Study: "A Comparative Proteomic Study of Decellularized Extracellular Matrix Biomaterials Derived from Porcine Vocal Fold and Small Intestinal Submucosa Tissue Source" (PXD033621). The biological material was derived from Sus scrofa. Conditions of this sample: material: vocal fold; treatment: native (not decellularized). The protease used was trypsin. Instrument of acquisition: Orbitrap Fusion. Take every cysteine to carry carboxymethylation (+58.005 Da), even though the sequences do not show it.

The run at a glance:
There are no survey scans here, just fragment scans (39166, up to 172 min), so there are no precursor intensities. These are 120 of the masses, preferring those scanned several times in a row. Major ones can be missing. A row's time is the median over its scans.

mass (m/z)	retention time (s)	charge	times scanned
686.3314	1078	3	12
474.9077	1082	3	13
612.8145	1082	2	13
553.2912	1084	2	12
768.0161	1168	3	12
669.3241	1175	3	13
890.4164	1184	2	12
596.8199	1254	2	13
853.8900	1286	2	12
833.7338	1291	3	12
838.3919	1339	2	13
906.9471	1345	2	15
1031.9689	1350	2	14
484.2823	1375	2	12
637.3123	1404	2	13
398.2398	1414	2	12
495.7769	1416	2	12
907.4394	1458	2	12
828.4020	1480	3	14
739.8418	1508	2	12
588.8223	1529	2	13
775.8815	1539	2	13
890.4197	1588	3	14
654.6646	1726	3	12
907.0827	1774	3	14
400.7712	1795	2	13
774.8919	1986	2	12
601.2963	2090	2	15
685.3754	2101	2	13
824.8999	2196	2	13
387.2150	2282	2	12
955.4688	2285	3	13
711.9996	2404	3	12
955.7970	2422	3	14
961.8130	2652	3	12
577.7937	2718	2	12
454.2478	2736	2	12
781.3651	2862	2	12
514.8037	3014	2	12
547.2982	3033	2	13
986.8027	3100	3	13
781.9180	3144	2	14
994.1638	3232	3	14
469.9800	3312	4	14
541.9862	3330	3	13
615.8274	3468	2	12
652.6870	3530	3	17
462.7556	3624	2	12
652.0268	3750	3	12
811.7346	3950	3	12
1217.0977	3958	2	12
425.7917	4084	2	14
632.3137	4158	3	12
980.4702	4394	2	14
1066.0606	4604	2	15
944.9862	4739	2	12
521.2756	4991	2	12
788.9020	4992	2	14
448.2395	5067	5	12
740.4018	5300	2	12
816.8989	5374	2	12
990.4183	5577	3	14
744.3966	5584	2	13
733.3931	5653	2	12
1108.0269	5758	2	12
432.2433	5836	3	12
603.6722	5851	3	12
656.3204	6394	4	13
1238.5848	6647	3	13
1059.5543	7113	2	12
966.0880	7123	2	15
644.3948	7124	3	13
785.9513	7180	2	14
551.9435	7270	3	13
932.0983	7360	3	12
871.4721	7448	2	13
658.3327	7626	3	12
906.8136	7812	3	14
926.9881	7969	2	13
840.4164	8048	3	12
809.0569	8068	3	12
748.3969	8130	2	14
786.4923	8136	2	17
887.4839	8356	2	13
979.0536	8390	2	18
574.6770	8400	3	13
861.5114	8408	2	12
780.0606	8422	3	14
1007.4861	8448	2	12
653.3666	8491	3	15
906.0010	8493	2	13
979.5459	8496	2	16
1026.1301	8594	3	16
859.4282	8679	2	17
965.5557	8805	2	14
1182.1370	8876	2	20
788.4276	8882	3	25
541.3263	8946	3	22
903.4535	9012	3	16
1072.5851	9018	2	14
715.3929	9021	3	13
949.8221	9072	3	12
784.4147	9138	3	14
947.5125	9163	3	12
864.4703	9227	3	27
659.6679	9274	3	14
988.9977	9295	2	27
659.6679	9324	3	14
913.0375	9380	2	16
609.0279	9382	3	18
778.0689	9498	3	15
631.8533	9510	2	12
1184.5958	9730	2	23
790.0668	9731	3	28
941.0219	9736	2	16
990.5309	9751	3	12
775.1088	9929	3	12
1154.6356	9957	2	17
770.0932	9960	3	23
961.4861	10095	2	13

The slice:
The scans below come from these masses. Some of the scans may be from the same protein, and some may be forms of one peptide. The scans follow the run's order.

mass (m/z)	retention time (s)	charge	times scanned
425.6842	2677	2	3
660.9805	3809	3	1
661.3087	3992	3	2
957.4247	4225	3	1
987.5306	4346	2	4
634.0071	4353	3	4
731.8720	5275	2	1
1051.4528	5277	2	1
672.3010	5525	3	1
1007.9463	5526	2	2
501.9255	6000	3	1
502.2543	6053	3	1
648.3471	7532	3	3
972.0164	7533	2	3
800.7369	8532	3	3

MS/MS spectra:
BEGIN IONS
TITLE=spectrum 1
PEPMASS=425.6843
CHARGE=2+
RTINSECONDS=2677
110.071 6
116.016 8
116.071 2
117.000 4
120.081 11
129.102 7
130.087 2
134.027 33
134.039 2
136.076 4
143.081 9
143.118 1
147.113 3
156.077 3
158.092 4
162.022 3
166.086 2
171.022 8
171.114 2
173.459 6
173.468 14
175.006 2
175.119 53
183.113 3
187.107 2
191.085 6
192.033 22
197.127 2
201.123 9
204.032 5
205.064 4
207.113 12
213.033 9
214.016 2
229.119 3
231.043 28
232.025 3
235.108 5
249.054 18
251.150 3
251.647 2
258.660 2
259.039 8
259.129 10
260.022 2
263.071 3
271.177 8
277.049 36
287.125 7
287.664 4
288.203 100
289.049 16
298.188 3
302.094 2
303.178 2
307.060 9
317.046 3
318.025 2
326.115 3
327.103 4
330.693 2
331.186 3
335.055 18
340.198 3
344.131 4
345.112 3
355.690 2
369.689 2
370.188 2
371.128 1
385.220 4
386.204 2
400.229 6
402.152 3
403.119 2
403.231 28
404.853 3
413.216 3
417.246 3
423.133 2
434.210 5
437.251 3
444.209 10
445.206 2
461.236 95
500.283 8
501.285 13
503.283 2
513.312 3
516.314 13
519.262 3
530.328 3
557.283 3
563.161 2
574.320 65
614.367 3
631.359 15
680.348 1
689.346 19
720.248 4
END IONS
Identified fragments:
- 147.113: y1
- 503.283: y4
- 574.320: y5
- 287.664: y5^2
- 689.346: y6
- 277.049: b2
- 129.102: y1-H2O
- 130.087: y1-NH3
- 259.039: b2-H2O
- 134.027: a1
- 249.054: a2
Candidate peptides:
1. CDADIQK (confidence 90%)

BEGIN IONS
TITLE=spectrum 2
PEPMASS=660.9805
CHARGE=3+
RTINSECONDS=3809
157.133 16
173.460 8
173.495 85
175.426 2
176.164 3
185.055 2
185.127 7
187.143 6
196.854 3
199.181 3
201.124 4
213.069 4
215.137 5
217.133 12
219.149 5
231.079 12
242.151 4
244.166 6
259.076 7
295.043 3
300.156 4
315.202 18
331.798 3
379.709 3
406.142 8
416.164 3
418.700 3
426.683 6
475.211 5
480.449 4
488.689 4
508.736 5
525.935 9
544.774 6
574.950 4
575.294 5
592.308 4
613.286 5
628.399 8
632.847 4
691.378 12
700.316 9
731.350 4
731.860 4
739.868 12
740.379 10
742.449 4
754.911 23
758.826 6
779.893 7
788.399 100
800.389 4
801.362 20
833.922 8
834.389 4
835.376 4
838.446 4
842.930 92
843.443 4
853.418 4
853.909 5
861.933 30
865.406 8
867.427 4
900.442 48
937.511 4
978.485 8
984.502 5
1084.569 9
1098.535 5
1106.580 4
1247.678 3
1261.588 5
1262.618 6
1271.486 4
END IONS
Identified fragments:
- 315.202: y3
- 592.308: y5
- 691.378: y6
- 838.446: y7
- 739.868: y13^2
- 788.399: y14^2
- 525.935: y14^3
- 861.933: y15^2
- 259.076: b2
- 406.142: b3
- 201.124: y2-NH3
- 779.893: y14-NH3^2
- 853.418: y15-NH3^2
- 231.079: a2
Candidate peptides:
1. CPFPSRPENGFVNYPAK (confidence 90%)

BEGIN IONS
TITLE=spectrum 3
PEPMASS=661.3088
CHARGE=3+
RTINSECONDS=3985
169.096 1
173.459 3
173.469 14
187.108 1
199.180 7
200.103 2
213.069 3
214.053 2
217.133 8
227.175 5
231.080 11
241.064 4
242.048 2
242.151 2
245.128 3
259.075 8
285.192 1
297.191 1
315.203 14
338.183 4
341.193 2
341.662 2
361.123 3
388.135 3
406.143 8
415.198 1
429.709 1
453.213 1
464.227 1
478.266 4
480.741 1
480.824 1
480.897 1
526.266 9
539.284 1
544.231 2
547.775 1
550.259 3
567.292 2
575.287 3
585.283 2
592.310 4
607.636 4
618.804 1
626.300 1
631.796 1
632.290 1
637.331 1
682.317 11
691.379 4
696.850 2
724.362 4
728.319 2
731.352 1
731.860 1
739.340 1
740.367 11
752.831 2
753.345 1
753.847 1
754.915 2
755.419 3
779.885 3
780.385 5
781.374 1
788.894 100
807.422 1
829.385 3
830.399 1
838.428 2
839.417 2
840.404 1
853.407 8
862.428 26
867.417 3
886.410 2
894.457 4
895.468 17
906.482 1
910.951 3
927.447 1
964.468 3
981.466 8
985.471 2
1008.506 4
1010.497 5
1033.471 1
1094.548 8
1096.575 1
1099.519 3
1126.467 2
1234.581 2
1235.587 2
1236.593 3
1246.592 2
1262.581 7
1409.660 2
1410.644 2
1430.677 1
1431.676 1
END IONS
Relative to scan 2, this peptide measures about 0.98 Da heavier. Shared peaks include that scan's b2, b3, y3, y5 and y6. Moved by the same mass, divided by the ion's charge: scan 2's y13^2 to 740.367, y14^2 to 788.894, y14^3 to 526.266, y15^2 to 862.428.
Identified fragments:
- 315.203: y3
- 478.266: y4
- 592.310: y5
- 691.379: y6
- 895.468: y8
- 1010.497: y9
- 1236.593: y11
- 618.804: y11^2
- 696.850: y12^2
- 740.367: y13^2
- 788.894: y14^2
- 526.266: y14^3
- 862.428: y15^2
- 910.951: y16^2
- 607.636: y16^3
- 259.075: b2
- 406.143: b3
- 544.231: b9^2
- 752.831: b13^2
- 297.191: y3-H2O
- 575.287: y5-NH3
- 731.860: y13-NH3^2
- 779.885: y14-H2O^2
- 780.385: y14-NH3^2
- 241.064: b2-H2O
- 388.135: b3-H2O
- 728.319: b6-H2O
- 1126.467: b10-H2O
- 231.080: a2
- 169.096: int(PA)
- 217.133: int(PF-CO)
- 245.128: int(PF)
- 341.193: int(PSR)
- 567.292: int(PSRPE)
- 682.317: int(PSRPEN(deam))
Candidate peptides:
1. CPFPSRPEN(deam)GFVNYPAK (confidence 99%)

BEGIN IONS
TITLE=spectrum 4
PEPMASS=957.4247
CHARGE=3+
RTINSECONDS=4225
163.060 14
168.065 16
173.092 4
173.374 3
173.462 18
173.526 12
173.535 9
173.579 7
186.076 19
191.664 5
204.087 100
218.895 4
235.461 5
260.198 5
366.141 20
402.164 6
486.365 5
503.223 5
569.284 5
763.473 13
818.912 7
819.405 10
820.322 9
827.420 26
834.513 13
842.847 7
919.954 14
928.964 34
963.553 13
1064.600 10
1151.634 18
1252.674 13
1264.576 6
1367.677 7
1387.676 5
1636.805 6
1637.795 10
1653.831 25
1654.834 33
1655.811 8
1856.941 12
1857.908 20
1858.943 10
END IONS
Identified fragments:
- 260.198: y2
- 486.365: y4
- 763.473: y6
- 834.513: y7
- 963.553: y8
- 1064.600: y9
- 1151.634: y10
- 1252.674: y11
- 173.092: b2
- 402.164: b4
- 168.065: HexNAc-2H2O oxonium
- 186.076: HexNAc-H2O oxonium
- 204.087: HexNAc oxonium
- 366.141: HexHexNAc oxonium
- 827.420: Y0^2
- 928.964: Y1^2
- 1653.831: Y0
- 1654.834: Y0 13C
Candidate peptides:
1. TAN(HexNAc2Hex5)DTSTEAYNLLLK (confidence 90%)

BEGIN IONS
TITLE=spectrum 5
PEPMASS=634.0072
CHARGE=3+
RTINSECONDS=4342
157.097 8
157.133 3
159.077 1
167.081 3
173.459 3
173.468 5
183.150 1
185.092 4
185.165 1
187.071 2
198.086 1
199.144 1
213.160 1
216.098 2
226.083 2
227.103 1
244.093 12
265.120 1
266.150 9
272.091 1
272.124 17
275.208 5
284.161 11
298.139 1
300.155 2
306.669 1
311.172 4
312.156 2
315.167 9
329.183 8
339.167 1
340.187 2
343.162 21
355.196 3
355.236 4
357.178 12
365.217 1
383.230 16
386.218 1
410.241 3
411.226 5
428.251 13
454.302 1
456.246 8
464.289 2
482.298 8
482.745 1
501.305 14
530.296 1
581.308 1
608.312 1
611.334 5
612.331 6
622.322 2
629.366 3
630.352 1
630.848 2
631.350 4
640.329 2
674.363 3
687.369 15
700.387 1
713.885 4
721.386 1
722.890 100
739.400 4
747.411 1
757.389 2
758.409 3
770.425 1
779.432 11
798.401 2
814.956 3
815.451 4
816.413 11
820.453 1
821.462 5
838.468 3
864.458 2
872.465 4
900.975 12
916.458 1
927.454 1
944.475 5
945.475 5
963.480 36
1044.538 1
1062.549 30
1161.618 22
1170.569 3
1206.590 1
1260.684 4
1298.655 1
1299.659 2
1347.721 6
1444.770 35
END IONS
Identified fragments:
- 275.208: y2
- 501.305: y4
- 630.352: y5
- 687.369: y6
- 816.413: y7
- 963.480: y8
- 1062.549: y9
- 1161.618: y10
- 581.308: y10^2
- 1260.684: y11
- 630.848: y11^2
- 1347.721: y12
- 674.363: y12^2
- 1444.770: y13
- 722.890: y13^2
- 779.432: y14^2
- 814.956: y15^2
- 872.465: y16^2
- 900.975: y17^2
- 157.097: b2
- 272.124: b3
- 343.162: b4
- 456.246: b5
- 640.329: b7
- 739.400: b8
- 838.468: b9
- 612.331: y5-H2O
- 306.669: y5-H2O^2
- 798.401: y7-H2O
- 945.475: y8-H2O
- 1044.538: y9-H2O
- 713.885: y13-H2O^2
- 770.425: y14-H2O^2
- 622.322: b7-H2O
- 721.386: b8-H2O
- 820.453: b9-H2O
- 315.167: a4
- 428.251: a5
- 159.077: int(DA-CO)
- 167.081: int(PS-H2O)
- 185.092: int(PS)
- 187.071: int(DA)
- 199.144: int(VV)
- 227.103: int(EP)
- 244.093: int(GDA)
- 266.150: int(PSV-H2O)
- 284.161: int(PSV)
- 300.155: int(DAI)
- 355.196: int(PEK)
- 357.178: int(GDAI)
- 383.230: int(PSVV)
- 482.298: int(PSVVV)
- 629.366: int(PSVVVF)
- 631.350: y11^2 13C
- 815.451: y15^2 13C
Candidate peptides:
1. VGDAIPSVVVFEGEPEKK (confidence 99%)

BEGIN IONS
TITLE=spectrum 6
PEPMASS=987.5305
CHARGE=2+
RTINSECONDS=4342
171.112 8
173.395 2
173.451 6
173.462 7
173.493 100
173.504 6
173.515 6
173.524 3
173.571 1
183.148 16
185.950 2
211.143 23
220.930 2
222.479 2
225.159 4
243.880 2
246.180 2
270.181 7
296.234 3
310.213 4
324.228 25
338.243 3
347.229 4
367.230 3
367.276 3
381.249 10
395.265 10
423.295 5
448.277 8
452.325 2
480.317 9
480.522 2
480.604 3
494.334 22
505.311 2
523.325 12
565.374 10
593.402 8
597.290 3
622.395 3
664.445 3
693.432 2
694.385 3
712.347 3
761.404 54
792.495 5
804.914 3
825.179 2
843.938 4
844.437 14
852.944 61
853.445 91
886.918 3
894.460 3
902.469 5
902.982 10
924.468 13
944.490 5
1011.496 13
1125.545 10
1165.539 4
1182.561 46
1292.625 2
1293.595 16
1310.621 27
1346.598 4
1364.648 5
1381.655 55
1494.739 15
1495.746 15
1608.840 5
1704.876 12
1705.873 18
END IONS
Identified fragments:
- 246.180: y2
- 347.229: y3
- 448.277: y4
- 761.404: y7
- 924.468: y8
- 1011.496: y9
- 1125.545: y10
- 1182.561: y11
- 1310.621: y12
- 1381.655: y13
- 1494.739: y14
- 1704.876: y16
- 852.944: y16^2
- 902.469: y17^2
- 171.112: b2
- 270.181: b3
- 367.230: b4
- 480.317: b5
- 593.402: b6
- 664.445: b7
- 792.495: b8
- 1165.539: y11-NH3
- 1293.595: y12-NH3
- 843.938: y16-H2O^2
- 844.437: y16-NH3^2
- 452.325: a5
- 183.148: int(PL-CO)
- 211.143: int(PL)
- 310.213: int(VPL)
- 324.228: int(PLI)
- 381.249: int(AVPL)
- 395.265: int(PLIA)
- 423.295: int(VPLI)
- 523.325: int(PLIAQ)
- 853.445: y16^2 13C
- 1495.746: y14 13C
- 1705.873: y16 13C
Candidate peptides:
1. VAVPLIAQGNSYPSETTVK (confidence 99%)

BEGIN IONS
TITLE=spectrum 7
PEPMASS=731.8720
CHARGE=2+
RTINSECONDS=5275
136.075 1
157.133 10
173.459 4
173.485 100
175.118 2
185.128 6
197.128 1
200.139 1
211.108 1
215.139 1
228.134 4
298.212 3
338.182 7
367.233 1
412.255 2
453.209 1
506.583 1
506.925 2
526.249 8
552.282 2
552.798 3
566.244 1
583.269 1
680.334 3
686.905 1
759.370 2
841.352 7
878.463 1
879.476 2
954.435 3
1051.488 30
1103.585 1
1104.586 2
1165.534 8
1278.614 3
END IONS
Identified fragments:
- 175.118: y1
- 338.182: y2
- 453.209: y3
- 552.282: y4
- 680.334: y5
- 841.352: y6
- 954.435: y7
- 1051.488: y8
- 526.249: y8^2
- 1165.534: y9
- 583.269: y9^2
- 1278.614: y10
- 185.128: b2
- 298.212: b3
- 412.255: b4
- 157.133: a2
- 200.139: int(LN-CO)
- 228.134: int(LN)
- 136.075: Y immonium
Candidate peptides:
1. AILNPLCQVDYR (confidence 99%)

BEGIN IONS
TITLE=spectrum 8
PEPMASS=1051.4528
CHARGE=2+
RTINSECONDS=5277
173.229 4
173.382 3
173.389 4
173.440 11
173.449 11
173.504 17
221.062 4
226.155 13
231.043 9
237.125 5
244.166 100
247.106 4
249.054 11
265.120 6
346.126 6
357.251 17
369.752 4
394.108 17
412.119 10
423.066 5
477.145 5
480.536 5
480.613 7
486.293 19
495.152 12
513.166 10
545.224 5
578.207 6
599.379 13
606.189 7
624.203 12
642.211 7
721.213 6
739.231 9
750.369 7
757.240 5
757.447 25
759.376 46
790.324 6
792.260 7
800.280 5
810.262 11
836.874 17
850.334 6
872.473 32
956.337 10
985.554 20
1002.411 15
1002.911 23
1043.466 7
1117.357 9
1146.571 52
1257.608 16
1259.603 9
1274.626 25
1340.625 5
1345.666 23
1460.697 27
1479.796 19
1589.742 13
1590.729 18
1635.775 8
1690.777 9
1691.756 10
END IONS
Identified fragments:
- 244.166: y2
- 357.251: y3
- 486.293: y4
- 599.379: y5
- 757.447: y7
- 872.473: y8
- 985.554: y9
- 1146.571: y10
- 1274.626: y11
- 1345.666: y12
- 1460.697: y13
- 1589.742: y14
- 1690.777: y15
- 249.054: b2
- 412.119: b3
- 513.166: b4
- 642.211: b5
- 757.240: b6
- 956.337: b8
- 1117.357: b9
- 226.155: y2-H2O
- 1257.608: y11-NH3
- 231.043: b2-H2O
- 394.108: b3-H2O
- 495.152: b4-H2O
- 624.203: b5-H2O
- 739.231: b6-H2O
- 810.262: b7-H2O
- 221.062: a2
- 237.125: int(YT-CO)
- 247.106: int(YT-H2O)
- 265.120: int(YT)
- 346.126: int(TED)
Candidate peptides:
1. CSYTEDAQCIDGTIEIPK (confidence 99%)

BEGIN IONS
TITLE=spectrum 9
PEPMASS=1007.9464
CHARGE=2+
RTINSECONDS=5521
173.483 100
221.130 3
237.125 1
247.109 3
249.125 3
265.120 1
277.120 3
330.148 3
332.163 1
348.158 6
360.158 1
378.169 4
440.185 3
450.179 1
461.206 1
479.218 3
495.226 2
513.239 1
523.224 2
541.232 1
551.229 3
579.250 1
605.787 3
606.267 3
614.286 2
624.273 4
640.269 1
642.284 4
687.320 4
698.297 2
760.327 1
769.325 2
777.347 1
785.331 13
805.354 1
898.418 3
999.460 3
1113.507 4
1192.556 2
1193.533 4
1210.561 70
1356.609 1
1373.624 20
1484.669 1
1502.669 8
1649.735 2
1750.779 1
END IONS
Identified fragments:
- 450.179: y3
- 551.229: y4
- 698.297: y5
- 785.331: y6
- 898.418: y7
- 999.460: y8
- 1113.507: y9
- 1210.561: y10
- 605.787: y10^2
- 1373.624: y11
- 687.320: y11^2
- 1502.669: y12
- 1649.735: y13
- 1750.779: y14
- 265.120: b2
- 513.239: b4
- 642.284: b5
- 805.354: b6
- 1192.556: y10-H2O
- 1193.533: y10-NH3
- 1356.609: y11-NH3
- 1484.669: y12-H2O
- 247.109: b2-H2O
- 348.158: b3-H2O
- 495.226: b4-H2O
- 624.273: b5-H2O
- 237.125: a2
- 614.286: a5
- 777.347: a6
- 221.130: int(TF-CO)
- 249.125: int(TF)
- 277.120: int(FE)
- 360.158: int(TFE-H2O)
- 378.169: int(TFE)
- 440.185: int(FEY)
- 479.218: int(TTFE)
- 541.232: int(TFEY)
Candidate peptides:
1. YTTFEYPNTISFTCNR (confidence 99%)

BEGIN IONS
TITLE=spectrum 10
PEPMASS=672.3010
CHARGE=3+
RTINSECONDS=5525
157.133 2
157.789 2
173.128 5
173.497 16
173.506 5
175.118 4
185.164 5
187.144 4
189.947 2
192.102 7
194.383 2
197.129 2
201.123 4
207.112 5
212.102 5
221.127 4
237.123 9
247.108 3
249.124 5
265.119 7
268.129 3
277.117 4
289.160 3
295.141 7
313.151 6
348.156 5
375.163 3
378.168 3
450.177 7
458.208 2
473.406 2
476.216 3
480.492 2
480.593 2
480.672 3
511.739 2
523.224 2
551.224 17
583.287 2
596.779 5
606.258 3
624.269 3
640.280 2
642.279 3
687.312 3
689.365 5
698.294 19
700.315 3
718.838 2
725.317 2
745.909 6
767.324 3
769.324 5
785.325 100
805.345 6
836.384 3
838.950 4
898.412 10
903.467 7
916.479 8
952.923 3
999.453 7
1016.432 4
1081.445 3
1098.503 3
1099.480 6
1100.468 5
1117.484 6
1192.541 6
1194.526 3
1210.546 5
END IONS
The same neutral mass as scan 9, at another charge and at about the same time. The peaks in common include scan 9's y3, y4, y5, y6, y7, y8, y10 and y11^2.
Identified fragments:
- 175.118: y1
- 289.160: y2
- 450.177: y3
- 551.224: y4
- 698.294: y5
- 785.325: y6
- 898.412: y7
- 999.453: y8
- 1210.546: y10
- 687.312: y11^2
- 265.119: b2
- 642.279: b5
- 805.345: b6
- 1016.432: b8
- 1117.484: b9
- 767.324: y6-H2O
- 1192.541: y10-H2O
- 596.779: y10-H2O^2
- 247.108: b2-H2O
- 348.156: b3-H2O
- 624.269: b5-H2O
- 1099.480: b9-H2O
- 1100.468: b9-NH3
- 237.123: a2
- 173.128: int(IS-CO)
- 201.123: int(IS)
- 212.102: int(PN)
- 221.127: int(TF-CO)
- 249.124: int(TF)
- 277.117: int(FE)
- 295.141: int(PNT-H2O)
- 313.151: int(PNT)
- 378.168: int(TFE)
- 476.216: int(YPNT)
Candidate peptides:
1. YTTFEYPNTISFTCNR (confidence 99%)

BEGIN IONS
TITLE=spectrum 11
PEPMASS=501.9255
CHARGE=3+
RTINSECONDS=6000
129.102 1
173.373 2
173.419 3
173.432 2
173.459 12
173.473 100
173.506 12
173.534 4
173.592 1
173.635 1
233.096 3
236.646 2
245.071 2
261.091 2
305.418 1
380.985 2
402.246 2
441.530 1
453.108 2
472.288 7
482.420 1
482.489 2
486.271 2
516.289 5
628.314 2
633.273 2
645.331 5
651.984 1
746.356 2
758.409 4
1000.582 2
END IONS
Identified fragments:
- 402.246: y4
- 516.289: y5
- 645.331: y6
- 261.091: b2
- 633.273: b6
- 746.356: b7
- 233.096: a2
Candidate peptides:
1. VCPFAGILENGAVR (confidence 90%)

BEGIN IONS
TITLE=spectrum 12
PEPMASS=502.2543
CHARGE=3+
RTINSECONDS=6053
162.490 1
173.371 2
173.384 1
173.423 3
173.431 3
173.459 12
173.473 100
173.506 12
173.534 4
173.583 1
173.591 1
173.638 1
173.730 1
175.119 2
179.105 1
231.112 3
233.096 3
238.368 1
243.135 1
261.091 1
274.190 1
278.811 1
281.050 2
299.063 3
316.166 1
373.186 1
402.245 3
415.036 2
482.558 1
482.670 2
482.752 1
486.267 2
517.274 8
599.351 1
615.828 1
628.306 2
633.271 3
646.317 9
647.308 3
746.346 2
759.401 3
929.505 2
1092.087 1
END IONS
Compared with scan 11, this peptide measures about 0.99 Da heavier. Shared peaks include that scan's b2, b6 and y4. Moved by the same mass: scan 11's y5 to 517.274, y6 to 646.317.
Identified fragments:
- 175.119: y1
- 274.190: y2
- 402.245: y4
- 517.274: y5
- 646.317: y6
- 759.401: y7
- 929.505: y9
- 261.091: b2
- 633.271: b6
- 628.306: y6-H2O
- 233.096: a2
Candidate peptides:
1. VCPFAGILEN(deam)GAVR (confidence 99%)

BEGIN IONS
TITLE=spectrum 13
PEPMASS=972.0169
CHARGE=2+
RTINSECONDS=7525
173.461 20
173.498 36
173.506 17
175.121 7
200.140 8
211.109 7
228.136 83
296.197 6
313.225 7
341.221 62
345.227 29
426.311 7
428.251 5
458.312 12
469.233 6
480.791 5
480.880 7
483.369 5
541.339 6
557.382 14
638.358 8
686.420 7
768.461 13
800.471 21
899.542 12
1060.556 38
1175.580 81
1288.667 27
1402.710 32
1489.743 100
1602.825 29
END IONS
Identified fragments:
- 175.121: y1
- 345.227: y3
- 458.312: y4
- 557.382: y5
- 686.420: y6
- 800.471: y7
- 899.542: y8
- 1060.556: y9
- 1175.580: y10
- 1288.667: y11
- 1402.710: y12
- 1489.743: y13
- 1602.825: y14
- 228.136: b2
- 341.221: b3
- 541.339: b5
- 768.461: b7
- 211.109: b2-NH3
- 638.358: b6-NH3
- 200.140: a2
- 313.225: a3
- 428.251: int(NIIS)
Candidate peptides:
1. LNIISNLDCVNEVIGIR (confidence 99%)

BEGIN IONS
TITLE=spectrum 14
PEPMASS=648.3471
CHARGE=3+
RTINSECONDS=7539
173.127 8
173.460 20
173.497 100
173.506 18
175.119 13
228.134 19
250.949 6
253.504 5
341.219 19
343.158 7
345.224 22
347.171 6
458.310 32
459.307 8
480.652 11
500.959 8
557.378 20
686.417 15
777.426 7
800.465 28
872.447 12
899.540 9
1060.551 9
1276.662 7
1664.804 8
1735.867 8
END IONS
Same neutral mass as scan 13, at another charge and at about the same time. Shared peaks include that scan's y1, y3, y4, y5, y6, y7, y8 and y9.
Identified fragments:
- 175.119: y1
- 345.224: y3
- 458.310: y4
- 557.378: y5
- 686.417: y6
- 800.465: y7
- 899.540: y8
- 1060.551: y9
- 228.134: b2
- 341.219: b3
Candidate peptides:
1. LNIISNLDCVNEVIGIR (confidence 99%)

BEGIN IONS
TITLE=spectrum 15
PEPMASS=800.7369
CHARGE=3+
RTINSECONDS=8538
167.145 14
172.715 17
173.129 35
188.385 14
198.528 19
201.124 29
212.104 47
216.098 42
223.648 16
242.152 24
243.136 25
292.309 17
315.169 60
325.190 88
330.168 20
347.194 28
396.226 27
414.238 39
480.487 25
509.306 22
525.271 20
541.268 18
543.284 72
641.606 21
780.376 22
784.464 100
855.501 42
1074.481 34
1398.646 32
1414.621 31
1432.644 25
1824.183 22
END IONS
Identified fragments:
- 347.194: y3
- 784.464: y7
- 855.501: y8
- 201.124: b2
- 315.169: b3
- 414.238: b4
- 543.284: b5
- 1432.644: b14
- 242.152: y2-H2O
- 243.136: y2-NH3
- 330.168: y3-NH3
- 396.226: b4-H2O
- 525.271: b5-H2O
- 1414.621: b14-H2O
- 173.129: a2
- 212.104: int(PN)
- 216.098: int(SQ)
- 325.190: int(PNI)
- 541.268: int(PDGTGL)
Candidate peptides:
1. SLNVEPDGTGLTCSLAPNIISQL (confidence 90%)

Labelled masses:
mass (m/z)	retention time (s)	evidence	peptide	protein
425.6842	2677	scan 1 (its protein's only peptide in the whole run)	CDADIQK	ACTRT2 (rests on one peptide)
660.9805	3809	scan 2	CPFPSRPENGFVNYPAK	a variant or close relative of APOH
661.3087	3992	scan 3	CPFPSRPEN(deam)GFVNYPAK	a variant or close relative of APOH
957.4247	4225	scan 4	TAN(HexNAc2Hex5)DTSTEAYNLLLK	LAMC1
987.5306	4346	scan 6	VAVPLIAQGNSYPSETTVK	LAMC1
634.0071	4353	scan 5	VGDAIPSVVVFEGEPEKK	PRDX5
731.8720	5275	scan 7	AILNPLCQVDYR	SEC23B
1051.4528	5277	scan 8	CSYTEDAQCIDGTIEIPK	APOH
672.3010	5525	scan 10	YTTFEYPNTISFTCNR	APOH
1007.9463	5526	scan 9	YTTFEYPNTISFTCNR	APOH
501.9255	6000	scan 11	VCPFAGILENGAVR	APOH
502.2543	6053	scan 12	VCPFAGILEN(deam)GAVR	APOH
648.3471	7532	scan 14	LNIISNLDCVNEVIGIR	PPP2R1A (or a close relative)
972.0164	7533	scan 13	LNIISNLDCVNEVIGIR	PPP2R1A (or a close relative)
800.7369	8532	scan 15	SLNVEPDGTGLTCSLAPNIISQL	PRDX5

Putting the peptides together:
- Scans 2, 3, 8, 9, 10, 11 and 12: 4 peptides of Beta-2-glycoprotein 1 (APOH, A0A8D1VIU0) or of its close relatives.
- Scans 4 and 6: 2 peptides of Laminin subunit gamma-1 (LAMC1, A0A8D0REQ7). These scans cover residues 603-621 and 1202-1216 of its 1608 residues.
- Scans 5 and 15: 2 peptides of Peroxiredoxin-5 (PRDX5, A0A8D0VPF4). These scans cover residues 14-31 and 148-170 of its 170 residues.